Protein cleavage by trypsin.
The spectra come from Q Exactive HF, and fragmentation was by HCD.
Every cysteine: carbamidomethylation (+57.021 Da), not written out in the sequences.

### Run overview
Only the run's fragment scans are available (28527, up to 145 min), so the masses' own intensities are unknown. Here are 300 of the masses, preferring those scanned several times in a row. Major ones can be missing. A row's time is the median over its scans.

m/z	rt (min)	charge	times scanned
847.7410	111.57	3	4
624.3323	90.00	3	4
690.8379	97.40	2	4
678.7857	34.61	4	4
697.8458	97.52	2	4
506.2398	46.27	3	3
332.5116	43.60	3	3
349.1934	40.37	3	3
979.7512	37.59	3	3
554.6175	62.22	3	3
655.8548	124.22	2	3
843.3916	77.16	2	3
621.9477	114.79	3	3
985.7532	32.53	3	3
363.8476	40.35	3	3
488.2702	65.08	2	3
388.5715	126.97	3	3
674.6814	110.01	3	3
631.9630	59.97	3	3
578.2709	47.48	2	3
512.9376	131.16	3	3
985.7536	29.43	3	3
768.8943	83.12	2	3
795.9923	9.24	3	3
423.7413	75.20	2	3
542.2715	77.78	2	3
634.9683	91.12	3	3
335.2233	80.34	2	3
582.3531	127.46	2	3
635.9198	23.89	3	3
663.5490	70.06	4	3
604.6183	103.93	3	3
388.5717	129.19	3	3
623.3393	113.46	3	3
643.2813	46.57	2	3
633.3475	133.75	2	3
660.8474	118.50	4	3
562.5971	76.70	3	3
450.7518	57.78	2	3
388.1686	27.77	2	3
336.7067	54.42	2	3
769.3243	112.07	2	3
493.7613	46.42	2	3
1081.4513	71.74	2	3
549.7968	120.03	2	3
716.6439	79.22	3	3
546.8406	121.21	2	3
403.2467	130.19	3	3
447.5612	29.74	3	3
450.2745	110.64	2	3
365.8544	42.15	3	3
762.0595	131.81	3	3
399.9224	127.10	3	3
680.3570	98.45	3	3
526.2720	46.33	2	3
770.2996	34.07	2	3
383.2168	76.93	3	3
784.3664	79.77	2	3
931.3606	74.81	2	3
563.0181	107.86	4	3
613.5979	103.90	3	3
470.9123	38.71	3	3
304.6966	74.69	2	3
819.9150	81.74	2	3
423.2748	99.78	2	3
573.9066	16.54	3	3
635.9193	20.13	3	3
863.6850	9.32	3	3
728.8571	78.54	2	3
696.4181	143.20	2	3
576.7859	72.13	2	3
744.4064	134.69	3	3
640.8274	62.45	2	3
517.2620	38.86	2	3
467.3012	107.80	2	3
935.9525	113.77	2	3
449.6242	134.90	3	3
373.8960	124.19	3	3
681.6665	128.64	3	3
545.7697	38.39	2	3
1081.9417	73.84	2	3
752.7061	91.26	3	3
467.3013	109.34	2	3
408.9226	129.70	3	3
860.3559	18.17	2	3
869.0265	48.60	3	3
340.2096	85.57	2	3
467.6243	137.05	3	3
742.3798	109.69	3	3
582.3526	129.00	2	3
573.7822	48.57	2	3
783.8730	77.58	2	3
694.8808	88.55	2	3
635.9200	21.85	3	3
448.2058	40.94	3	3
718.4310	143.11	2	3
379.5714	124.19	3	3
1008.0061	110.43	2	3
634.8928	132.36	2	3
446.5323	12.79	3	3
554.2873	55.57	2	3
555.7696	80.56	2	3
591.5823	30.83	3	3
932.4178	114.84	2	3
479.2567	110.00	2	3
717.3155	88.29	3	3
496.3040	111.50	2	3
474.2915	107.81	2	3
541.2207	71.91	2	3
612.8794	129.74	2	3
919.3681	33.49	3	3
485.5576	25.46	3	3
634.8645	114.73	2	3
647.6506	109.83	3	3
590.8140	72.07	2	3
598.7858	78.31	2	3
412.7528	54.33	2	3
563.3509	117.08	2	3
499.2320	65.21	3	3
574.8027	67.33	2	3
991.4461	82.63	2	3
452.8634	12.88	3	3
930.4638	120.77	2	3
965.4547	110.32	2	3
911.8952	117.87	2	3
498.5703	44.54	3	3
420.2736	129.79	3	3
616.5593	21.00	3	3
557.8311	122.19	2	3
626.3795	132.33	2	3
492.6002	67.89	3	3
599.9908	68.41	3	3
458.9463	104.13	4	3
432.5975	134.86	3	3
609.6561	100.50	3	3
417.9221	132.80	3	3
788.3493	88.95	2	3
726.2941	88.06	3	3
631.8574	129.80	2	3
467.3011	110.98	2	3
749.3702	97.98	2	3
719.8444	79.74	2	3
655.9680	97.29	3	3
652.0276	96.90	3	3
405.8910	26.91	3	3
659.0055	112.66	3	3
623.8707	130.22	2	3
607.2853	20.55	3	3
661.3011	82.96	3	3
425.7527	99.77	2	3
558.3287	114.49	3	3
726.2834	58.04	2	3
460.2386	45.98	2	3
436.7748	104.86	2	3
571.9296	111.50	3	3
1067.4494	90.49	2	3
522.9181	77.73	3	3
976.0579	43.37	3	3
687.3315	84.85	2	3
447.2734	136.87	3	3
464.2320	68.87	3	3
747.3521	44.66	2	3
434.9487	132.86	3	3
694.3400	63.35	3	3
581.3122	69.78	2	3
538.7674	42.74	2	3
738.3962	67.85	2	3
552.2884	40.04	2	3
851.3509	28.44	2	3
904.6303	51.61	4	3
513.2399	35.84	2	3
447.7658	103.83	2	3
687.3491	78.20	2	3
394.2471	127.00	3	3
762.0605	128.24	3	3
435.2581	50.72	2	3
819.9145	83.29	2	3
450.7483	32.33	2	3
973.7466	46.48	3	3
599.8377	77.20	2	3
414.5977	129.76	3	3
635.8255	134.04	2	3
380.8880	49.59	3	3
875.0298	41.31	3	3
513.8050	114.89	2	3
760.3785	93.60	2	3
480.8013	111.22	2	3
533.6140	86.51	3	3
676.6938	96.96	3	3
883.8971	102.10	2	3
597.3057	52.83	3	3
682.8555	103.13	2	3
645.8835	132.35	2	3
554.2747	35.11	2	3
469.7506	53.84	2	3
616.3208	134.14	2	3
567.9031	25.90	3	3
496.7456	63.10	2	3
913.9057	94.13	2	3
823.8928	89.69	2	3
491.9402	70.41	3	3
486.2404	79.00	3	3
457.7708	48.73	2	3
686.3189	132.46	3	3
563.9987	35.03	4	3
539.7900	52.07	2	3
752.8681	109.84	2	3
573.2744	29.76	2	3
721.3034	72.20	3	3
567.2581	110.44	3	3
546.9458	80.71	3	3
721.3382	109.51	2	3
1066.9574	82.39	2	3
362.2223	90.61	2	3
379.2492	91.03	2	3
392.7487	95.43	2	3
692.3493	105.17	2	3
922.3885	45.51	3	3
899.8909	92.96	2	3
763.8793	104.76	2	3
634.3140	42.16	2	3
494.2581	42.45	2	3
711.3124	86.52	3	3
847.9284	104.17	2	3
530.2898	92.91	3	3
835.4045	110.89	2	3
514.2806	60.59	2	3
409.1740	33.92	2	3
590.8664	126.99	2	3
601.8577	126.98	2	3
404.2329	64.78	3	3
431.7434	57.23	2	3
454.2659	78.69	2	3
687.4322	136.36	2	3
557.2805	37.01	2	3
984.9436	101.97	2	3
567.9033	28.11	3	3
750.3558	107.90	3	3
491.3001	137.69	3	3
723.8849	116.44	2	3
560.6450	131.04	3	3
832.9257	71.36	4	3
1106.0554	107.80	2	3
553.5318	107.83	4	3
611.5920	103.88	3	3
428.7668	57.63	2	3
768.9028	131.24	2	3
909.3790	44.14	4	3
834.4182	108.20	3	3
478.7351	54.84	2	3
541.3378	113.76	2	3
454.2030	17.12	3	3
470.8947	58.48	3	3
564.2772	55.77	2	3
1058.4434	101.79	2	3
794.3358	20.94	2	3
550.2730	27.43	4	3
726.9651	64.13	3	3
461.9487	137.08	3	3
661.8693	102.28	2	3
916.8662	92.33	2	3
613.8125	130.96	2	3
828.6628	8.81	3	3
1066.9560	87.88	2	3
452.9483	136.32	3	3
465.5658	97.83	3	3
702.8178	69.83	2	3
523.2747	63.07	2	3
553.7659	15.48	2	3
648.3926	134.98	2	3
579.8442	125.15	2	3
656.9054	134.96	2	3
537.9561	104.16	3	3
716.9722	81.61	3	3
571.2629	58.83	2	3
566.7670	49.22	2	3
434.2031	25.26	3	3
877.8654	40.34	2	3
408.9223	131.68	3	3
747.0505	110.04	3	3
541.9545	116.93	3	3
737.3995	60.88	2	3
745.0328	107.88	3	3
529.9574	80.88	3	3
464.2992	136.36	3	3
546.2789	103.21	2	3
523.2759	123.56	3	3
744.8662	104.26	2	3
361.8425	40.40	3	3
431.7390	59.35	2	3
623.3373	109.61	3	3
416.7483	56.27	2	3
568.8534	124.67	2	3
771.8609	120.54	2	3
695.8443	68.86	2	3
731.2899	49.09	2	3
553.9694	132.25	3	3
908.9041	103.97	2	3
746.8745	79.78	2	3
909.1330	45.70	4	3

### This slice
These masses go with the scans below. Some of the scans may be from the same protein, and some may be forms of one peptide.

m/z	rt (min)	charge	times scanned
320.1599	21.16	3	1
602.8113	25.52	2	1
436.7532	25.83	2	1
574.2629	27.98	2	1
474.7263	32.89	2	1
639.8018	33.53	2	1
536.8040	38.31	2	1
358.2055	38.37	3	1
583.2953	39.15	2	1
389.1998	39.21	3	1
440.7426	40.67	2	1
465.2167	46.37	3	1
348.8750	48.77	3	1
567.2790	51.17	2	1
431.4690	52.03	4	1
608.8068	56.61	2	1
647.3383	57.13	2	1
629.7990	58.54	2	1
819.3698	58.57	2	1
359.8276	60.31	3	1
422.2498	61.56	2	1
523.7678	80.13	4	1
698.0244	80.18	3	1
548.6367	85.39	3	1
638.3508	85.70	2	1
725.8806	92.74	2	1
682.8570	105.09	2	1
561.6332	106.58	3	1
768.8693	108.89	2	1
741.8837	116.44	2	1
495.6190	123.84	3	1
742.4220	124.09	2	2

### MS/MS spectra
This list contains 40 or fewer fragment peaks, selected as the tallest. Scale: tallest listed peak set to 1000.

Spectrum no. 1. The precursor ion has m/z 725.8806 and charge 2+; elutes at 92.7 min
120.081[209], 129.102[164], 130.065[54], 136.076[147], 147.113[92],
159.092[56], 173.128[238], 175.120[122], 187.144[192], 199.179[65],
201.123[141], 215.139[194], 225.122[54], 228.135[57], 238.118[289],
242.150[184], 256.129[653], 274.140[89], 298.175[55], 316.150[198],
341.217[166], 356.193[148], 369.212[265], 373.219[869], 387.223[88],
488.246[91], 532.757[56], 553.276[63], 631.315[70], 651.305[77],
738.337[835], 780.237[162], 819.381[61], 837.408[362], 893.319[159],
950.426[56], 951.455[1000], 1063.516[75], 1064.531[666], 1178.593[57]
Suggested sequence: ATTLLNVSYDPTR
P(correct): 0.99
Labelled peaks: 175.120 y(1) | 373.219 y(3) | 488.246 y(4) | 651.305 y(5) | 738.337 y(6) | 837.408 y(7) | 951.455 y(8) | 1064.531 y(9) | 274.140 b(3) | 387.223 b(4) | 356.193 y(3)-NH3 | 631.315 y(11)-NH3(2+) | 256.129 b(3)-H2O | 369.212 b(4)-H2O | 187.144 int TL-CO | 215.139 int TL | 228.135 int LN | 341.217 int LLN | 136.076 Y immonium

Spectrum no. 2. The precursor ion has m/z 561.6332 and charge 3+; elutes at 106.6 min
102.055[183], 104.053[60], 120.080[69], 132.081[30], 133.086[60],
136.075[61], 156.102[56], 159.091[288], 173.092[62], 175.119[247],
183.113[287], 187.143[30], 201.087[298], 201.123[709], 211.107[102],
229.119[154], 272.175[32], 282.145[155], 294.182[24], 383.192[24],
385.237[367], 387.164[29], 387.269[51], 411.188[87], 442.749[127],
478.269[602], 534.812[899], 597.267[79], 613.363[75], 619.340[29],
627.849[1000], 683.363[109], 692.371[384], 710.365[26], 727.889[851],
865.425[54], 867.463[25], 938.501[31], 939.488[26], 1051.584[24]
Suggested sequence: EVAEWLAERPEVVR
P(correct): 0.99
Labelled peaks: 175.119 y(1) | 442.749 y(7)(2+) | 478.269 y(8)(2+) | 534.812 y(9)(2+) | 627.849 y(10)(2+) | 692.371 y(11)(2+) | 727.889 y(12)(2+) | 229.119 b(2) | 867.463 y(7)-NH3 | 938.501 y(8)-NH3 | 1051.584 y(9)-NH3 | 619.340 y(10)-NH3(2+) | 683.363 y(11)-H2O(2+) | 211.107 b(2)-H2O | 282.145 b(3)-H2O | 411.188 b(4)-H2O | 597.267 b(5)-H2O | 102.055 a(1) | 201.123 a(2) | 173.092 int AE-CO | 201.087 int AE | 387.164 int AEW | 159.091 W immonium

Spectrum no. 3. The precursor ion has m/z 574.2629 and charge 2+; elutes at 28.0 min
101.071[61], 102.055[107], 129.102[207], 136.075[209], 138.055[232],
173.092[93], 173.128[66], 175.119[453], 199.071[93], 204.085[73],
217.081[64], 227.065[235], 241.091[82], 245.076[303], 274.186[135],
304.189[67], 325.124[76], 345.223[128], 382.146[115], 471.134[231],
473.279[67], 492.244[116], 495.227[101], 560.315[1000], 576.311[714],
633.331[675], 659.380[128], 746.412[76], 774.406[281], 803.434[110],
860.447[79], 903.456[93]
Suggested sequence: EDEDVSQAVR
P(correct): 0.99
Labelled peaks: 175.119 y(1) | 274.186 y(2) | 345.223 y(3) | 473.279 y(4) | 560.315 y(5) | 659.380 y(6) | 774.406 y(7) | 903.456 y(8) | 245.076 b(2) | 227.065 b(2)-H2O | 471.134 b(4)-H2O | 102.055 a(1) | 217.081 a(2) | 101.071 Q immonium

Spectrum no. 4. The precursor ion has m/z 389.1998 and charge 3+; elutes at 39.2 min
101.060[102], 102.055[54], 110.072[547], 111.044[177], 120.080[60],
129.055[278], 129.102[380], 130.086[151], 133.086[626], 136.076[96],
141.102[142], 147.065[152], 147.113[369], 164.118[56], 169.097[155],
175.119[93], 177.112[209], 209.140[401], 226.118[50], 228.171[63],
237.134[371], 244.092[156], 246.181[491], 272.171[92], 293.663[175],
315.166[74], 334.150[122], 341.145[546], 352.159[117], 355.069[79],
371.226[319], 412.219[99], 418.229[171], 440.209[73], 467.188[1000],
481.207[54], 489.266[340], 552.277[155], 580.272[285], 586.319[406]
Suggested sequence: HVDDLPAGDVK
P(correct): 0.99
Labelled peaks: 147.113 y(1) | 246.181 y(2) | 418.229 y(4) | 489.266 y(5) | 586.319 y(6) | 293.663 y(6)(2+) | 237.134 b(2) | 352.159 b(3) | 467.188 b(4) | 580.272 b(5) | 129.102 y(1)-H2O | 130.086 y(1)-NH3 | 228.171 y(2)-H2O | 334.150 b(3)-H2O | 209.140 a(2) | 552.277 a(5) | 141.102 int PA-CO | 169.097 int PA | 226.118 int PAG | 244.092 int AGD | 341.145 int PAGD | 110.072 H immonium

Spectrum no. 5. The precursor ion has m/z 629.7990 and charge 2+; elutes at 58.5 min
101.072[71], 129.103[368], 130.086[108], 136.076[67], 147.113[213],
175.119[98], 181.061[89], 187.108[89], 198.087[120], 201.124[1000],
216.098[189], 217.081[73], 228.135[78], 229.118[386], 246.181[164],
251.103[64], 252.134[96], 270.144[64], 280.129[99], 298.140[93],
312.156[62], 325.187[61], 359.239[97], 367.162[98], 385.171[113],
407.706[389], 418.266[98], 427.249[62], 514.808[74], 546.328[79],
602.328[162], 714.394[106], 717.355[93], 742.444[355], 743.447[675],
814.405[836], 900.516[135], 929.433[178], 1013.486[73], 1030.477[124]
Suggested sequence: DLTDPDQDALR
P(correct): 0.99
Labelled peaks: 175.119 y(1) | 359.239 y(3) | 602.328 y(5) | 717.355 y(6) | 814.405 y(7) | 407.706 y(7)(2+) | 929.433 y(8) | 1030.477 y(9) | 229.118 b(2) | 312.156 b(3)-H2O | 201.124 a(2) | 217.081 int TD | 101.072 Q immonium

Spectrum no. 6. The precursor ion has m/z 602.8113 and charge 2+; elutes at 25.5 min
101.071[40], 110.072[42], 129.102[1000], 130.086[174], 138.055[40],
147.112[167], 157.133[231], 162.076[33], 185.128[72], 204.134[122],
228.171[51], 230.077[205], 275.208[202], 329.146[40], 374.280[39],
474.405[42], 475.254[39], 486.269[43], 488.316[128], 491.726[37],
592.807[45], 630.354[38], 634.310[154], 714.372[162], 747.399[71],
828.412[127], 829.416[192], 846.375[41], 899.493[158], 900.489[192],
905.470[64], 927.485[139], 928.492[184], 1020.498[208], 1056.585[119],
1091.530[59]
Suggested sequence: IADGTISNNTAK
P(correct): 0.99
Labelled peaks: 147.112 y(1) | 634.310 y(6) | 747.399 y(7) | 905.470 y(9) | 1020.498 y(10) | 1091.530 y(11) | 185.128 b(2) | 129.102 y(1)-H2O | 130.086 y(1)-NH3 | 157.133 a(2)
Probable co-eluting peptide: LRSEIDNVKK [z=2] - 275.208 y(2) | 486.269 b(4) | 488.316 y(4) | 714.372 b(6) | 927.485 b(8)

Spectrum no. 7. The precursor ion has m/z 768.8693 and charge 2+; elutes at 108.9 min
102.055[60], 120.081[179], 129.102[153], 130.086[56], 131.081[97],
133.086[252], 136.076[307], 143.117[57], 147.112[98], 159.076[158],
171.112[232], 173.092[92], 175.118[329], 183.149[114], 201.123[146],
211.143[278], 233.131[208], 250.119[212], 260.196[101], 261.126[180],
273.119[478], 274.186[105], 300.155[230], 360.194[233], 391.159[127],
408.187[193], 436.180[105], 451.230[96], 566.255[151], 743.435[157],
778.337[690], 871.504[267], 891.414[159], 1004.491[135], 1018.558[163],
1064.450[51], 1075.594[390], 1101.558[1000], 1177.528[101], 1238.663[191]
Suggested sequence: SANYPLIPDDFER
P(correct): 0.99
Labelled peaks: 175.118 y(1) | 451.230 y(3) | 566.255 y(4) | 778.337 y(6) | 891.414 y(7) | 1004.491 y(8) | 1101.558 y(9) | 159.076 b(2) | 273.119 b(3) | 436.180 b(4) | 131.081 a(2) | 408.187 a(4) | 183.149 int PL-CO | 211.143 int PL | 102.055 E immonium | 120.081 F immonium | 136.076 Y immonium

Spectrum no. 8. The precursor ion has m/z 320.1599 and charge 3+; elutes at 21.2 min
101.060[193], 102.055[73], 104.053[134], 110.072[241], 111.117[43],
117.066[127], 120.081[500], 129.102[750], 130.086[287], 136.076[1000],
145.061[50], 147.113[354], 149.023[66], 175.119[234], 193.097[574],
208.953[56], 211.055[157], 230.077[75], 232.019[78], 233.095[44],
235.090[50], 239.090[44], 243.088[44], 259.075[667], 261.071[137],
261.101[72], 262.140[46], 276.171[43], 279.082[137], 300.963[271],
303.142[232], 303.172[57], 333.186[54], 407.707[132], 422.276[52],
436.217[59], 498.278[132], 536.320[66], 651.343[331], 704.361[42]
Suggested sequence: SGYDNFKK
P(correct): 0.99
Labelled peaks: 147.113 y(1) | 422.276 y(3) | 536.320 y(4) | 651.343 y(5) | 407.707 y(6)(2+) | 436.217 y(7)(2+) | 145.061 b(2) | 129.102 y(1)-H2O | 130.086 y(1)-NH3 | 117.066 a(2) | 120.081 F immonium | 136.076 Y immonium

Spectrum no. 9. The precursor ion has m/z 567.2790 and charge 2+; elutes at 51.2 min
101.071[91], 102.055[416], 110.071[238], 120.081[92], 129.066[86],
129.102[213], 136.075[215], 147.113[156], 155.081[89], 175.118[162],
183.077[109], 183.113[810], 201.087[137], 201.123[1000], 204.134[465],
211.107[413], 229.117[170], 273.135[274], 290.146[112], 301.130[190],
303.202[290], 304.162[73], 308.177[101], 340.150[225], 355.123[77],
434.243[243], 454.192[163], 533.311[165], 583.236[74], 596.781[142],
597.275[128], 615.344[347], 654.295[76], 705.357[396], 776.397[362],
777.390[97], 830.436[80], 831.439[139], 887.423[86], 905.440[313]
Suggested sequence: EVEAGDVMVGK
P(correct): 0.99
Labelled peaks: 147.113 y(1) | 204.134 y(2) | 303.202 y(3) | 434.243 y(4) | 533.311 y(5) | 705.357 y(7) | 776.397 y(8) | 905.440 y(9) | 229.117 b(2) | 129.102 y(1)-H2O | 887.423 y(9)-H2O | 211.107 b(2)-H2O | 340.150 b(3)-H2O | 583.236 b(6)-H2O | 102.055 a(1) | 201.123 a(2) | 101.071 int AG-CO | 129.066 int AG | 183.077 int EA-H2O | 201.087 int EA

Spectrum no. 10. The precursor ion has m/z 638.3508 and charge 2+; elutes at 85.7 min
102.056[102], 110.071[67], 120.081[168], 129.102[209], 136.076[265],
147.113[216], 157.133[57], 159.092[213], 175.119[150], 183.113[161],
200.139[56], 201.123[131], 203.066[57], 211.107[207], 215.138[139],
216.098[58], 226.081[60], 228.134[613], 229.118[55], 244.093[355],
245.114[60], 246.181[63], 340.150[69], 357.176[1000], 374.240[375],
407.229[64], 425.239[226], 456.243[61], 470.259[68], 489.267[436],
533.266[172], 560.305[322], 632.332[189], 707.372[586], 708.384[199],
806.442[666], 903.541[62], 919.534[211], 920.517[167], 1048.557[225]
Suggested sequence: INEIVFAN[Deamidated]GAVK
P(correct): 0.99
Labelled peaks: 147.113 y(1) | 246.181 y(2) | 374.240 y(4) | 489.267 y(5) | 560.305 y(6) | 707.372 y(7) | 806.442 y(8) | 919.534 y(9) | 228.134 b(2) | 357.176 b(3) | 470.259 b(4) | 129.102 y(1)-H2O | 211.107 b(2)-NH3 | 340.150 b(3)-NH3 | 200.139 a(2) | 216.098 int NE-CO | 226.081 int NE-H2O | 244.093 int NE | 456.243 int NEIV | 102.056 E immonium | 120.081 F immonium

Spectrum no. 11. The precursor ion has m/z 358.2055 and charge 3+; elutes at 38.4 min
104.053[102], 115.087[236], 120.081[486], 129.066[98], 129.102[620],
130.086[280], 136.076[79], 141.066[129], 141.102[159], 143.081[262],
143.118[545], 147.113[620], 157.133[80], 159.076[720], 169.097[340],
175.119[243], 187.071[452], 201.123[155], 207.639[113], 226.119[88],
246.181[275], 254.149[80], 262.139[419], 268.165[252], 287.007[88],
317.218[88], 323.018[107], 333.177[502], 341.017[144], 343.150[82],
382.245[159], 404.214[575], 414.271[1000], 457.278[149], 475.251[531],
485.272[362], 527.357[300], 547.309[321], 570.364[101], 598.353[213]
Suggested sequence: KIADGLAAADK
P(correct): 0.99
Labelled peaks: 147.113 y(1) | 262.139 y(2) | 333.177 y(3) | 404.214 y(4) | 475.251 y(5) | 485.272 b(5) | 598.353 b(6) | 129.102 y(1)-H2O | 130.086 y(1)-NH3 | 457.278 a(5) | 570.364 a(6)

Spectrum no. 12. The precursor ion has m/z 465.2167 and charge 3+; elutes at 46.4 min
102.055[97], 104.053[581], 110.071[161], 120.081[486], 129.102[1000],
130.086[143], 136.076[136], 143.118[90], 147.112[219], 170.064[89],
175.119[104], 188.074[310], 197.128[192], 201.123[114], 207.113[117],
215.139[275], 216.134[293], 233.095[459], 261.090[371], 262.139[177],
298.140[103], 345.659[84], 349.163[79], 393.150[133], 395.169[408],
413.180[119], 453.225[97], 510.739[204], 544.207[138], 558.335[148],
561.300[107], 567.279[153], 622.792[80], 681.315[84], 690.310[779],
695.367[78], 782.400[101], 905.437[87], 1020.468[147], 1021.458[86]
Suggested sequence: MEIDSKPEAMDK
P(correct): 0.99
Labelled peaks: 147.112 y(1) | 262.139 y(2) | 690.310 y(6) | 345.659 y(6)(2+) | 905.437 y(8) | 453.225 y(8)(2+) | 1020.468 y(9) | 510.739 y(9)(2+) | 567.279 y(10)(2+) | 261.090 b(2) | 129.102 y(1)-H2O | 130.086 y(1)-NH3 | 622.792 y(11)-H2O(2+) | 233.095 a(2) | 216.134 int SK | 298.140 int PEA | 544.207 int PEAMD | 102.055 E immonium | 104.053 M immonium

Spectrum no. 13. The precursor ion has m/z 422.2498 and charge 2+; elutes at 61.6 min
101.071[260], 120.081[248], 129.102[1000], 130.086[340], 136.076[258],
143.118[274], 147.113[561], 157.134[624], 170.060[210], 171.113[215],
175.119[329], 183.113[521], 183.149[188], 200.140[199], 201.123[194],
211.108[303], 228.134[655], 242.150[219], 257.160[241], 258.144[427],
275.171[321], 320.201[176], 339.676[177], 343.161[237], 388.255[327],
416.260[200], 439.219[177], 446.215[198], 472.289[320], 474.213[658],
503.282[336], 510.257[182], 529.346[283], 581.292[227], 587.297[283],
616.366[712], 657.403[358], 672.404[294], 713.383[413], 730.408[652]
Suggested sequence: LNLDIQK
P(correct): 0.98
Labelled peaks: 147.113 y(1) | 275.171 y(2) | 388.255 y(3) | 503.282 y(4) | 616.366 y(5) | 730.408 y(6) | 228.134 b(2) | 129.102 y(1)-H2O | 130.086 y(1)-NH3 | 257.160 y(2)-H2O | 258.144 y(2)-NH3 | 713.383 y(6)-NH3 | 211.108 b(2)-NH3 | 439.219 b(4)-NH3 | 200.140 a(2) | 343.161 int NLD | 101.071 Q immonium

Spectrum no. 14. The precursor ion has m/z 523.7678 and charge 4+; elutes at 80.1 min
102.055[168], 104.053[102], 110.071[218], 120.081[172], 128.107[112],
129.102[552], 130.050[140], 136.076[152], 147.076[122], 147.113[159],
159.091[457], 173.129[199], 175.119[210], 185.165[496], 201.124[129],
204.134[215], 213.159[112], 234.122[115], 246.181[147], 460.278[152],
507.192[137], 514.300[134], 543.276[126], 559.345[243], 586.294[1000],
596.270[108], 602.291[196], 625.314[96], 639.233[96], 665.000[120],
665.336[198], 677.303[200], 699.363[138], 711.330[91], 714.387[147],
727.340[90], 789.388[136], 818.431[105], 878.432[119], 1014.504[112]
Suggested sequence: unidentified

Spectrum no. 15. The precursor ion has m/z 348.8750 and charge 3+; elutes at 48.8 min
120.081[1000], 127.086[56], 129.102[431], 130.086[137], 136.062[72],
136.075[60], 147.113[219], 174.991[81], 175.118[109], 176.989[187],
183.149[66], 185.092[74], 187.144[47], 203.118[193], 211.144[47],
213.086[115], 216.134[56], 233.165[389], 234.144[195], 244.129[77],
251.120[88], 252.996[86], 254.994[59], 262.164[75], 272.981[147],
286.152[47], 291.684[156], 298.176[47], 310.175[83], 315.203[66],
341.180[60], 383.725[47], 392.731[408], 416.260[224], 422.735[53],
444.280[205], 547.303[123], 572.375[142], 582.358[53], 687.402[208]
Suggested sequence: IFPDKPISK
P(correct): 0.99
Labelled peaks: 147.113 y(1) | 234.144 y(2) | 444.280 y(4) | 572.375 y(5) | 687.402 y(6) | 392.731 y(7)(2+) | 129.102 y(1)-H2O | 130.086 y(1)-NH3 | 216.134 y(2)-H2O | 383.725 y(7)-H2O(2+) | 341.180 b(6)-NH3(2+) | 233.165 a(2) | 183.149 int PI-CO | 185.092 int PD-CO | 211.144 int PI | 213.086 int PD | 244.129 int DK | 298.176 int PIS | 120.081 F immonium

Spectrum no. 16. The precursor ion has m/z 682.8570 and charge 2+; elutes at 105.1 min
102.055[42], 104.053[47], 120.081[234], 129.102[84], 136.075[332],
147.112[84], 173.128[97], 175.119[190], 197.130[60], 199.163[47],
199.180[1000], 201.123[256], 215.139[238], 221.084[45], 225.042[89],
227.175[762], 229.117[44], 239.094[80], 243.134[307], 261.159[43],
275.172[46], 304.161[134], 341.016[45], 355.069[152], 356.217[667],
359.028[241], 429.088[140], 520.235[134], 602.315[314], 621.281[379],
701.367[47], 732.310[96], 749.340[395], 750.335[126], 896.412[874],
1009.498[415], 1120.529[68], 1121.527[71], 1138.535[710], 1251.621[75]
Suggested sequence: ILEIFQTSEER
P(correct): 0.99
Labelled peaks: 175.119 y(1) | 304.161 y(2) | 520.235 y(4) | 621.281 y(5) | 749.340 y(6) | 896.412 y(7) | 1009.498 y(8) | 1138.535 y(9) | 1251.621 y(10) | 227.175 b(2) | 356.217 b(3) | 732.310 y(6)-NH3 | 1120.529 y(9)-H2O | 199.180 a(2) | 215.139 int LE-CO | 243.134 int LE | 261.159 int IF | 102.055 E immonium | 120.081 F immonium | 1121.527 y(9)-H2O+i

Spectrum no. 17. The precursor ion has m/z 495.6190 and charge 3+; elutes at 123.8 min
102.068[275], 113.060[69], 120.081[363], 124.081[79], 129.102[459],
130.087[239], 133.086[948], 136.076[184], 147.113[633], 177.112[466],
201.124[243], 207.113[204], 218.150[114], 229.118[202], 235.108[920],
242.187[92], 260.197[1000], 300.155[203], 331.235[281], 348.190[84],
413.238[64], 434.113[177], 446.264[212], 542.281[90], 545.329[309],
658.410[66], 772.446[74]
Suggested sequence: VEALEVANLVEVAK with an M+1 precursor
P(correct): 0.99
Labelled peaks: 147.113 y(1) | 218.150 y(2) | 446.264 y(4) | 545.329 y(5) | 658.410 y(6) | 229.118 b(2) | 300.155 b(3) | 413.238 b(4) | 542.281 b(5) | 129.102 y(1)-H2O | 130.087 y(1)-NH3 | 201.124 a(2)

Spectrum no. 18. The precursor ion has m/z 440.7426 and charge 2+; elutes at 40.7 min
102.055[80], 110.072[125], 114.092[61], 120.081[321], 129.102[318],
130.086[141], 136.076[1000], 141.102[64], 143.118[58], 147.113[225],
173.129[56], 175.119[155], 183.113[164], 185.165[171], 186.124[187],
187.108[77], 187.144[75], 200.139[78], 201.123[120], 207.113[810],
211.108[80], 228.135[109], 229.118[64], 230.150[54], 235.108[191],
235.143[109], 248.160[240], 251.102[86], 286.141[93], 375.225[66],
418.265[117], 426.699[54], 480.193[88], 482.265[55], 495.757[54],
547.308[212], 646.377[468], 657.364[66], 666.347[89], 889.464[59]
Suggested sequence: AYVEGITK
P(correct): 0.99
Labelled peaks: 147.113 y(1) | 248.160 y(2) | 418.265 y(4) | 547.308 y(5) | 646.377 y(6) | 235.108 b(2) | 129.102 y(1)-H2O | 130.086 y(1)-NH3 | 230.150 y(2)-H2O | 201.123 y(4)-NH3(2+) | 207.113 a(2) | 211.108 int VE-H2O | 229.118 int VE | 286.141 int VEG | 102.055 E immonium | 136.076 Y immonium

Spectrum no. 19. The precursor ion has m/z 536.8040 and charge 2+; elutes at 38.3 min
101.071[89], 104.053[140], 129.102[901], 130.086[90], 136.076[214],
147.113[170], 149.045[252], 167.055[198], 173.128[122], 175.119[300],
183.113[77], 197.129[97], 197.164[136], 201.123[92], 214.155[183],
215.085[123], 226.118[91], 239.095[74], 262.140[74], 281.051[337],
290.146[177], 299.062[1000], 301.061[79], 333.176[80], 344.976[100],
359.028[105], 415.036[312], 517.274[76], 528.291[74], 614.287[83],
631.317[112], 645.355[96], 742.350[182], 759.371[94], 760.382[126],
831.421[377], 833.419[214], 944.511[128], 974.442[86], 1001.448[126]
The same neutral mass as scan 11, at another charge and at about the same time. The peaks in common include that scan's y(1), y(2) and y(3).
Suggested sequence: KIADGLAAADK
P(correct): 0.99
Labelled peaks: 147.113 y(1) | 262.140 y(2) | 333.176 y(3) | 645.355 y(7) | 760.382 y(8) | 831.421 y(9) | 944.511 y(10) | 129.102 y(1)-H2O | 130.086 y(1)-NH3 | 528.291 parent-NH3(2+)

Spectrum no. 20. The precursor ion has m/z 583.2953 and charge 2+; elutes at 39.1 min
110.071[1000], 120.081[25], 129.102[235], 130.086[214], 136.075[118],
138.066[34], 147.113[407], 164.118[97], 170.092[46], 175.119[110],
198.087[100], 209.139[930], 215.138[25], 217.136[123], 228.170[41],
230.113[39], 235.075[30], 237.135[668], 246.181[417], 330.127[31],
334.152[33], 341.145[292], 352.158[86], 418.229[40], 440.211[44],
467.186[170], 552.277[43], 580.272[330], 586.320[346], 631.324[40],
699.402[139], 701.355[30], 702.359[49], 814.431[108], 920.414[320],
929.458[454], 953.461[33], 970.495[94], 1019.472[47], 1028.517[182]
The same neutral mass as scan 4, at another charge and at about the same time. Recurring here: that scan's b(2), b(3), b(4), b(5), y(1), y(2), y(4) and y(6).
Suggested sequence: HVDDLPAGDVK
P(correct): 0.99
Labelled peaks: 147.113 y(1) | 246.181 y(2) | 418.229 y(4) | 586.320 y(6) | 699.402 y(7) | 814.431 y(8) | 929.458 y(9) | 1028.517 y(10) | 237.135 b(2) | 352.158 b(3) | 467.186 b(4) | 580.272 b(5) | 920.414 b(9) | 1019.472 b(10) | 129.102 y(1)-H2O | 130.086 y(1)-NH3 | 228.170 y(2)-H2O | 334.152 b(3)-H2O | 209.139 a(2) | 552.277 a(5) | 330.127 int VDD | 341.145 int PAGD | 440.211 int PAGDV | 110.071 H immonium

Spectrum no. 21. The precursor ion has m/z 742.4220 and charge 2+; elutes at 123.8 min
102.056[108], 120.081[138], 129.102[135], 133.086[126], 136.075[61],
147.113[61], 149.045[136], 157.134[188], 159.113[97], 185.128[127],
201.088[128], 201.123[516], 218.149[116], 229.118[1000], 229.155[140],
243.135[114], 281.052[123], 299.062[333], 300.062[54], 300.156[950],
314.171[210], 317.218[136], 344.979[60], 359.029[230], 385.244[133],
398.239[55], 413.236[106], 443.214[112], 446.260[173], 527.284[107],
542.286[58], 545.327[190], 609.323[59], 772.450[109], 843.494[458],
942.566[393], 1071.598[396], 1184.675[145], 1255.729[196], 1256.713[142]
Suggested sequence: VEALEVANLVEVAK
P(correct): 0.99
Labelled peaks: 147.113 y(1) | 218.149 y(2) | 317.218 y(3) | 446.260 y(4) | 545.327 y(5) | 772.450 y(7) | 843.494 y(8) | 942.566 y(9) | 1071.598 y(10) | 1184.675 y(11) | 1255.729 y(12) | 229.118 b(2) | 300.156 b(3) | 413.236 b(4) | 542.286 b(5) | 129.102 y(1)-H2O | 201.123 a(2) | 385.244 a(4) | 157.134 int AL-CO | 185.128 int AL | 201.088 int EA | 243.135 int LE | 314.171 int EAL | 398.239 int VANL | 443.214 int EALE | 102.056 E immonium

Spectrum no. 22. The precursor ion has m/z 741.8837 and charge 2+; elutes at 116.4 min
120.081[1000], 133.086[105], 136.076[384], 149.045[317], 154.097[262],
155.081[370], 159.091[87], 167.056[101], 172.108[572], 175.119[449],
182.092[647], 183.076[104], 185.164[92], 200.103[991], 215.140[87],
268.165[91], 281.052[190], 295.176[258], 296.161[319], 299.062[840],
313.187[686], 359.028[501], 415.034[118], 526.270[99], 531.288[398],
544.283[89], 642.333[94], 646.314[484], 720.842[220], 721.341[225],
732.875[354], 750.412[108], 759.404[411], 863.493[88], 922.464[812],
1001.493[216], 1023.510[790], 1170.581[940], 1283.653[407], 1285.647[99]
Suggested sequence: QAIFTYLDQVER
P(correct): 0.99
Labelled peaks: 175.119 y(1) | 531.288 y(4) | 646.314 y(5) | 759.404 y(6) | 922.464 y(7) | 1023.510 y(8) | 1170.581 y(9) | 1283.653 y(10) | 642.333 y(10)(2+) | 200.103 b(2) | 313.187 b(3) | 182.092 b(2)-H2O | 183.076 b(2)-NH3 | 295.176 b(3)-H2O | 296.161 b(3)-NH3 | 172.108 a(2) | 732.875 parent-H2O(2+) | 120.081 F immonium | 136.076 Y immonium

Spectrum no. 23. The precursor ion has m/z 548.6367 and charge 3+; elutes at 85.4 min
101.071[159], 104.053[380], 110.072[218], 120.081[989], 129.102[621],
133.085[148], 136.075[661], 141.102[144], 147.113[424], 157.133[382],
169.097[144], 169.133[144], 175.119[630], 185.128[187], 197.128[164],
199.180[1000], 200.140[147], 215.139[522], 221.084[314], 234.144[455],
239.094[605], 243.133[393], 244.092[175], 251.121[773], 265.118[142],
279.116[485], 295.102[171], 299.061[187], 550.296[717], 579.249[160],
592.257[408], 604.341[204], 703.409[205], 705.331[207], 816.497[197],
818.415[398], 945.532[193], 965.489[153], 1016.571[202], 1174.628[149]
Suggested sequence: LIDQSAAEIVETAKR
P(correct): 0.99
Labelled peaks: 175.119 y(1) | 604.341 y(5) | 703.409 y(6) | 816.497 y(7) | 945.532 y(8) | 1016.571 y(9) | 1174.628 y(11) | 199.180 a(2) | 101.071 Q immonium

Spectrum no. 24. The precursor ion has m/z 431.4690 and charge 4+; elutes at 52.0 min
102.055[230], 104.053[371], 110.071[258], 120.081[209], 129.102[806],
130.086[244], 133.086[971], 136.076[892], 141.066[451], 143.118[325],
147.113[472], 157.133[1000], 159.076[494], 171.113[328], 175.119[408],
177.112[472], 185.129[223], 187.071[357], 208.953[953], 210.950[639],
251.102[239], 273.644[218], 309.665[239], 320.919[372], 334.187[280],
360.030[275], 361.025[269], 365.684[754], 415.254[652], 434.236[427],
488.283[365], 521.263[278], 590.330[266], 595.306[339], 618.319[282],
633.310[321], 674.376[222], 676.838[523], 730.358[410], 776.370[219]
Suggested sequence: ALGEYGDKLEAGEKDK
P(correct): 0.90
Labelled peaks: 147.113 y(1) | 595.306 y(11)(2+) | 676.838 y(12)(2+) | 185.129 b(2) | 129.102 y(1)-H2O | 130.086 y(1)-NH3 | 157.133 a(2) | 102.055 E immonium | 136.076 Y immonium

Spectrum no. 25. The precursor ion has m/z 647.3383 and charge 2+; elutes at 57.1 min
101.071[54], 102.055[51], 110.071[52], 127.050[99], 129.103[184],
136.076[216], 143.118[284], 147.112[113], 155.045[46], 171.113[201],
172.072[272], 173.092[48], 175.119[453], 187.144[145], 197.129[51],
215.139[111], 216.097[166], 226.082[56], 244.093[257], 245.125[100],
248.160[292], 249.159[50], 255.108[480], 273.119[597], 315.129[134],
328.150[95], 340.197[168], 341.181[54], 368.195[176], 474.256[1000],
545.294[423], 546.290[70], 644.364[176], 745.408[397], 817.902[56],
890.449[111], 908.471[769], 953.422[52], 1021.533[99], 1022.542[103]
Suggested sequence: GNTLYTVAPETK
P(correct): 0.99
Labelled peaks: 147.112 y(1) | 248.160 y(2) | 474.256 y(4) | 545.294 y(5) | 644.364 y(6) | 745.408 y(7) | 908.471 y(8) | 172.072 b(2) | 273.119 b(3) | 129.103 y(1)-H2O | 155.045 b(2)-NH3 | 255.108 b(3)-H2O | 368.195 b(4)-H2O | 245.125 a(3) | 143.118 int VA-CO | 171.113 int VA | 187.144 int TL-CO | 197.129 int TL-H2O | 215.139 int TL | 216.097 int NT | 328.150 int PET | 102.055 E immonium | 136.076 Y immonium

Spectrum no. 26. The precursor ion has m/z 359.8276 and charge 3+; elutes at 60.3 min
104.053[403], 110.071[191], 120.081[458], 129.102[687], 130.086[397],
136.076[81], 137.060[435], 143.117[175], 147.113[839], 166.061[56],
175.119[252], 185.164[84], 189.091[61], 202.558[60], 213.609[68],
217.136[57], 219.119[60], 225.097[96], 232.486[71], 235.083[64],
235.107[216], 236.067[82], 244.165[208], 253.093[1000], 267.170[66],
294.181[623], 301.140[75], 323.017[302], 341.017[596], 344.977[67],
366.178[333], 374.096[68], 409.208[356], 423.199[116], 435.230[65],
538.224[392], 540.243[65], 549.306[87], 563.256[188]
Suggested sequence: DHLGDMDFK
P(correct): 0.99
Labelled peaks: 147.113 y(1) | 294.181 y(2) | 409.208 y(3) | 540.243 y(4) | 253.093 b(2) | 366.178 b(3) | 423.199 b(4) | 538.224 b(5) | 129.102 y(1)-H2O | 130.086 y(1)-NH3 | 235.083 b(2)-H2O | 225.097 a(2) | 104.053 M immonium | 110.071 H immonium | 120.081 F immonium

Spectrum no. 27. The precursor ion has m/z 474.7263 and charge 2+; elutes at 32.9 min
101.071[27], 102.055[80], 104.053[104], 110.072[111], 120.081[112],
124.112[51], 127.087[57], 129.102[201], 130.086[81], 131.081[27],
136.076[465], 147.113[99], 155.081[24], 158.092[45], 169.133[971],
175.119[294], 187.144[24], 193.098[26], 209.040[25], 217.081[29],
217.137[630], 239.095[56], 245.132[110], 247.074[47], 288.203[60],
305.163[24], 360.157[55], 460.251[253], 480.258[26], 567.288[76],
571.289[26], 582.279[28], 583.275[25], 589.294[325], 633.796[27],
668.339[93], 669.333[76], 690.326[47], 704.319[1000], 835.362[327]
Suggested sequence: LMDEGVER
P(correct): 0.99
Labelled peaks: 175.119 y(1) | 460.251 y(4) | 589.294 y(5) | 704.319 y(6) | 835.362 y(7) | 245.132 b(2) | 360.157 b(3) | 158.092 y(1)-NH3 | 571.289 y(5)-H2O | 217.137 a(2) | 247.074 int MD | 102.055 E immonium | 104.053 M immonium

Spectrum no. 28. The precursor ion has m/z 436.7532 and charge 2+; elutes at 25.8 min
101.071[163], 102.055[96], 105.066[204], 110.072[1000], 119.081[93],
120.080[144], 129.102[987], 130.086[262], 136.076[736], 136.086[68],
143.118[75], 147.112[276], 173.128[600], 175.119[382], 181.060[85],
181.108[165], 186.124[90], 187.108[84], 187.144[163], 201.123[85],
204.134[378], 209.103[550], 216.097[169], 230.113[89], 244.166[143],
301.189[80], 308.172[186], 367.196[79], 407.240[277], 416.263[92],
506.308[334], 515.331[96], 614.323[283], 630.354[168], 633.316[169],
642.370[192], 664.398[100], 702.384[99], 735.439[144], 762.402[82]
Suggested sequence: HAVVVYGK
P(correct): 0.99
Labelled peaks: 147.112 y(1) | 204.134 y(2) | 367.196 y(3) | 664.398 y(6) | 735.439 y(7) | 209.103 b(2) | 308.172 b(3) | 407.240 b(4) | 506.308 b(5) | 129.102 y(1)-H2O | 130.086 y(1)-NH3 | 186.124 y(2)-H2O | 187.108 y(2)-NH3 | 181.108 a(2) | 110.072 H immonium | 136.076 Y immonium

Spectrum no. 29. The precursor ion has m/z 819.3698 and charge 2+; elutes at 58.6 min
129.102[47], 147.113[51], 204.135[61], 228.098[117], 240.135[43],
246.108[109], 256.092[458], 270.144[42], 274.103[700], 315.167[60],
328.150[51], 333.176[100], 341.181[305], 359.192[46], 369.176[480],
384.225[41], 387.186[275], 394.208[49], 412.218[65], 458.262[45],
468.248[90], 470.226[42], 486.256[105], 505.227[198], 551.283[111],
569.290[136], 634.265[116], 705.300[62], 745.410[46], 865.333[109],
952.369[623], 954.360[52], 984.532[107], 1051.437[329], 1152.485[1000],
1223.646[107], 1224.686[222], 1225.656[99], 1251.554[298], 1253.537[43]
Suggested sequence: DGTLVTVSCAEGDEGK
P(correct): 0.99
Labelled peaks: 147.113 y(1) | 204.135 y(2) | 333.176 y(3) | 505.227 y(5) | 634.265 y(6) | 705.300 y(7) | 865.333 y(8) | 952.369 y(9) | 1051.437 y(10) | 1152.485 y(11) | 1251.554 y(12) | 274.103 b(3) | 387.186 b(4) | 486.256 b(5) | 129.102 y(1)-H2O | 315.167 y(3)-H2O | 256.092 b(3)-H2O | 369.176 b(4)-H2O | 468.248 b(5)-H2O | 569.290 b(6)-H2O | 246.108 a(3) | 359.192 a(4) | 458.262 a(5)

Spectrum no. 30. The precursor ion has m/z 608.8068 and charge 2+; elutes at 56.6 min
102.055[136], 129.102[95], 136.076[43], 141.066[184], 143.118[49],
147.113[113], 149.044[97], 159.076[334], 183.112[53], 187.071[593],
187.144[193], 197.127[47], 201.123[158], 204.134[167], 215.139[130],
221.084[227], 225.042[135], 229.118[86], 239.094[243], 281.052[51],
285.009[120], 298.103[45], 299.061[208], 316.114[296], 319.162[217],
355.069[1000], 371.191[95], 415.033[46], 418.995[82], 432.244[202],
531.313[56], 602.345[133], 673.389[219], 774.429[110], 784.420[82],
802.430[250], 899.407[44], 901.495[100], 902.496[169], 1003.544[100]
Suggested sequence: GEEVEAAVIDGK
P(correct): 0.99
Labelled peaks: 147.113 y(1) | 204.134 y(2) | 319.162 y(3) | 432.244 y(4) | 531.313 y(5) | 602.345 y(6) | 673.389 y(7) | 802.430 y(8) | 901.495 y(9) | 187.071 b(2) | 316.114 b(3) | 129.102 y(1)-H2O | 784.420 y(8)-H2O | 298.103 b(3)-H2O | 159.076 a(2) | 201.123 int EV-CO | 229.118 int EV | 371.191 int VEAA | 102.055 E immonium

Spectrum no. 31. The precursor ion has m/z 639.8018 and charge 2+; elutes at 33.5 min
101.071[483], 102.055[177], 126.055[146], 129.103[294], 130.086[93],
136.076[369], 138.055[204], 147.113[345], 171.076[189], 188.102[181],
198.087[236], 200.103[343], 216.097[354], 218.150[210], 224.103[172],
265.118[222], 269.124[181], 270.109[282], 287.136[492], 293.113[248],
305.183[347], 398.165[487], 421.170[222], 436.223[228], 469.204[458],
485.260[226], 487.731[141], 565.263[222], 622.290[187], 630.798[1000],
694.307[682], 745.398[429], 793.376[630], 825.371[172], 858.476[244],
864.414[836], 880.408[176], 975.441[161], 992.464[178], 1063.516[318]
Suggested sequence: QSAQAVEEMSAK
P(correct): 0.99
Labelled peaks: 147.113 y(1) | 218.150 y(2) | 305.183 y(3) | 436.223 y(4) | 565.263 y(5) | 694.307 y(6) | 793.376 y(7) | 864.414 y(8) | 992.464 y(9) | 1063.516 y(10) | 216.097 b(2) | 287.136 b(3) | 129.103 y(1)-H2O | 130.086 y(1)-NH3 | 975.441 y(9)-NH3 | 487.731 y(9)-H2O(2+) | 198.087 b(2)-H2O | 269.124 b(3)-H2O | 270.109 b(3)-NH3 | 398.165 b(4)-NH3 | 469.204 b(5)-NH3 | 825.371 b(8)-H2O | 101.071 a(1) | 188.102 a(2) | 630.798 parent-H2O(2+) | 200.103 int AQ | 102.055 E immonium

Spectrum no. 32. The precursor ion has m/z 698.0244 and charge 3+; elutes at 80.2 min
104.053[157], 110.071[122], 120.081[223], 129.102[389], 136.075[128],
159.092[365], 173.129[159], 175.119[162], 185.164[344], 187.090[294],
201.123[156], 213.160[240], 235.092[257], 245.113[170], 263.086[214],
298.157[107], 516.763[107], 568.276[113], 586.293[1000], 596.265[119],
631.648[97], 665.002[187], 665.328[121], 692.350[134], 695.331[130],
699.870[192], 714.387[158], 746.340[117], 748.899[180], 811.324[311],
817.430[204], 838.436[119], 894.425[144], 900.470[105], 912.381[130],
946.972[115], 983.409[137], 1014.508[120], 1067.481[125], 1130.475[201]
Suggested sequence: unknown

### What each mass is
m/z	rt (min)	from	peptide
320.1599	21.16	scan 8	SGYDNFKK
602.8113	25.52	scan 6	IADGTISNNTAK
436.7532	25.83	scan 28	HAVVVYGK
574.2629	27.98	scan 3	EDEDVSQAVR
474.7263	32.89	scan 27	LMDEGVER
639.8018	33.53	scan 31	QSAQAVEEMSAK
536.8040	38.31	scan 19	KIADGLAAADK
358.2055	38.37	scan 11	KIADGLAAADK
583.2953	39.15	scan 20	HVDDLPAGDVK
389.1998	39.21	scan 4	HVDDLPAGDVK
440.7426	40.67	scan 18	AYVEGITK
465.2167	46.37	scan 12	MEIDSKPEAMDK
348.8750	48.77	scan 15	IFPDKPISK
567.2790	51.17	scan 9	EVEAGDVMVGK
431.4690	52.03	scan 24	ALGEYGDKLEAGEKDK
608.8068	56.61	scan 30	GEEVEAAVIDGK
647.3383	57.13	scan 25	GNTLYTVAPETK
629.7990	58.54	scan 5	DLTDPDQDALR
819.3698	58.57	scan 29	DGTLVTVSCAEGDEGK
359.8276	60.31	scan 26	DHLGDMDFK
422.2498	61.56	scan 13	LNLDIQK
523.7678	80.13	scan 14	no label
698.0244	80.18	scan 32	no label
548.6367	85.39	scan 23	LIDQSAAEIVETAKR
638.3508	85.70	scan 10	INEIVFAN[Deamidated]GAVK
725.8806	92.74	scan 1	ATTLLNVSYDPTR
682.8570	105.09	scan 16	ILEIFQTSEER
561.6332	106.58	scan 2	EVAEWLAERPEVVR
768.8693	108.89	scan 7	SANYPLIPDDFER
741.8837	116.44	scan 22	QAIFTYLDQVER
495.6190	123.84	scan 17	VEALEVANLVEVAK with an M+1 precursor
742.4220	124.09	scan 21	VEALEVANLVEVAK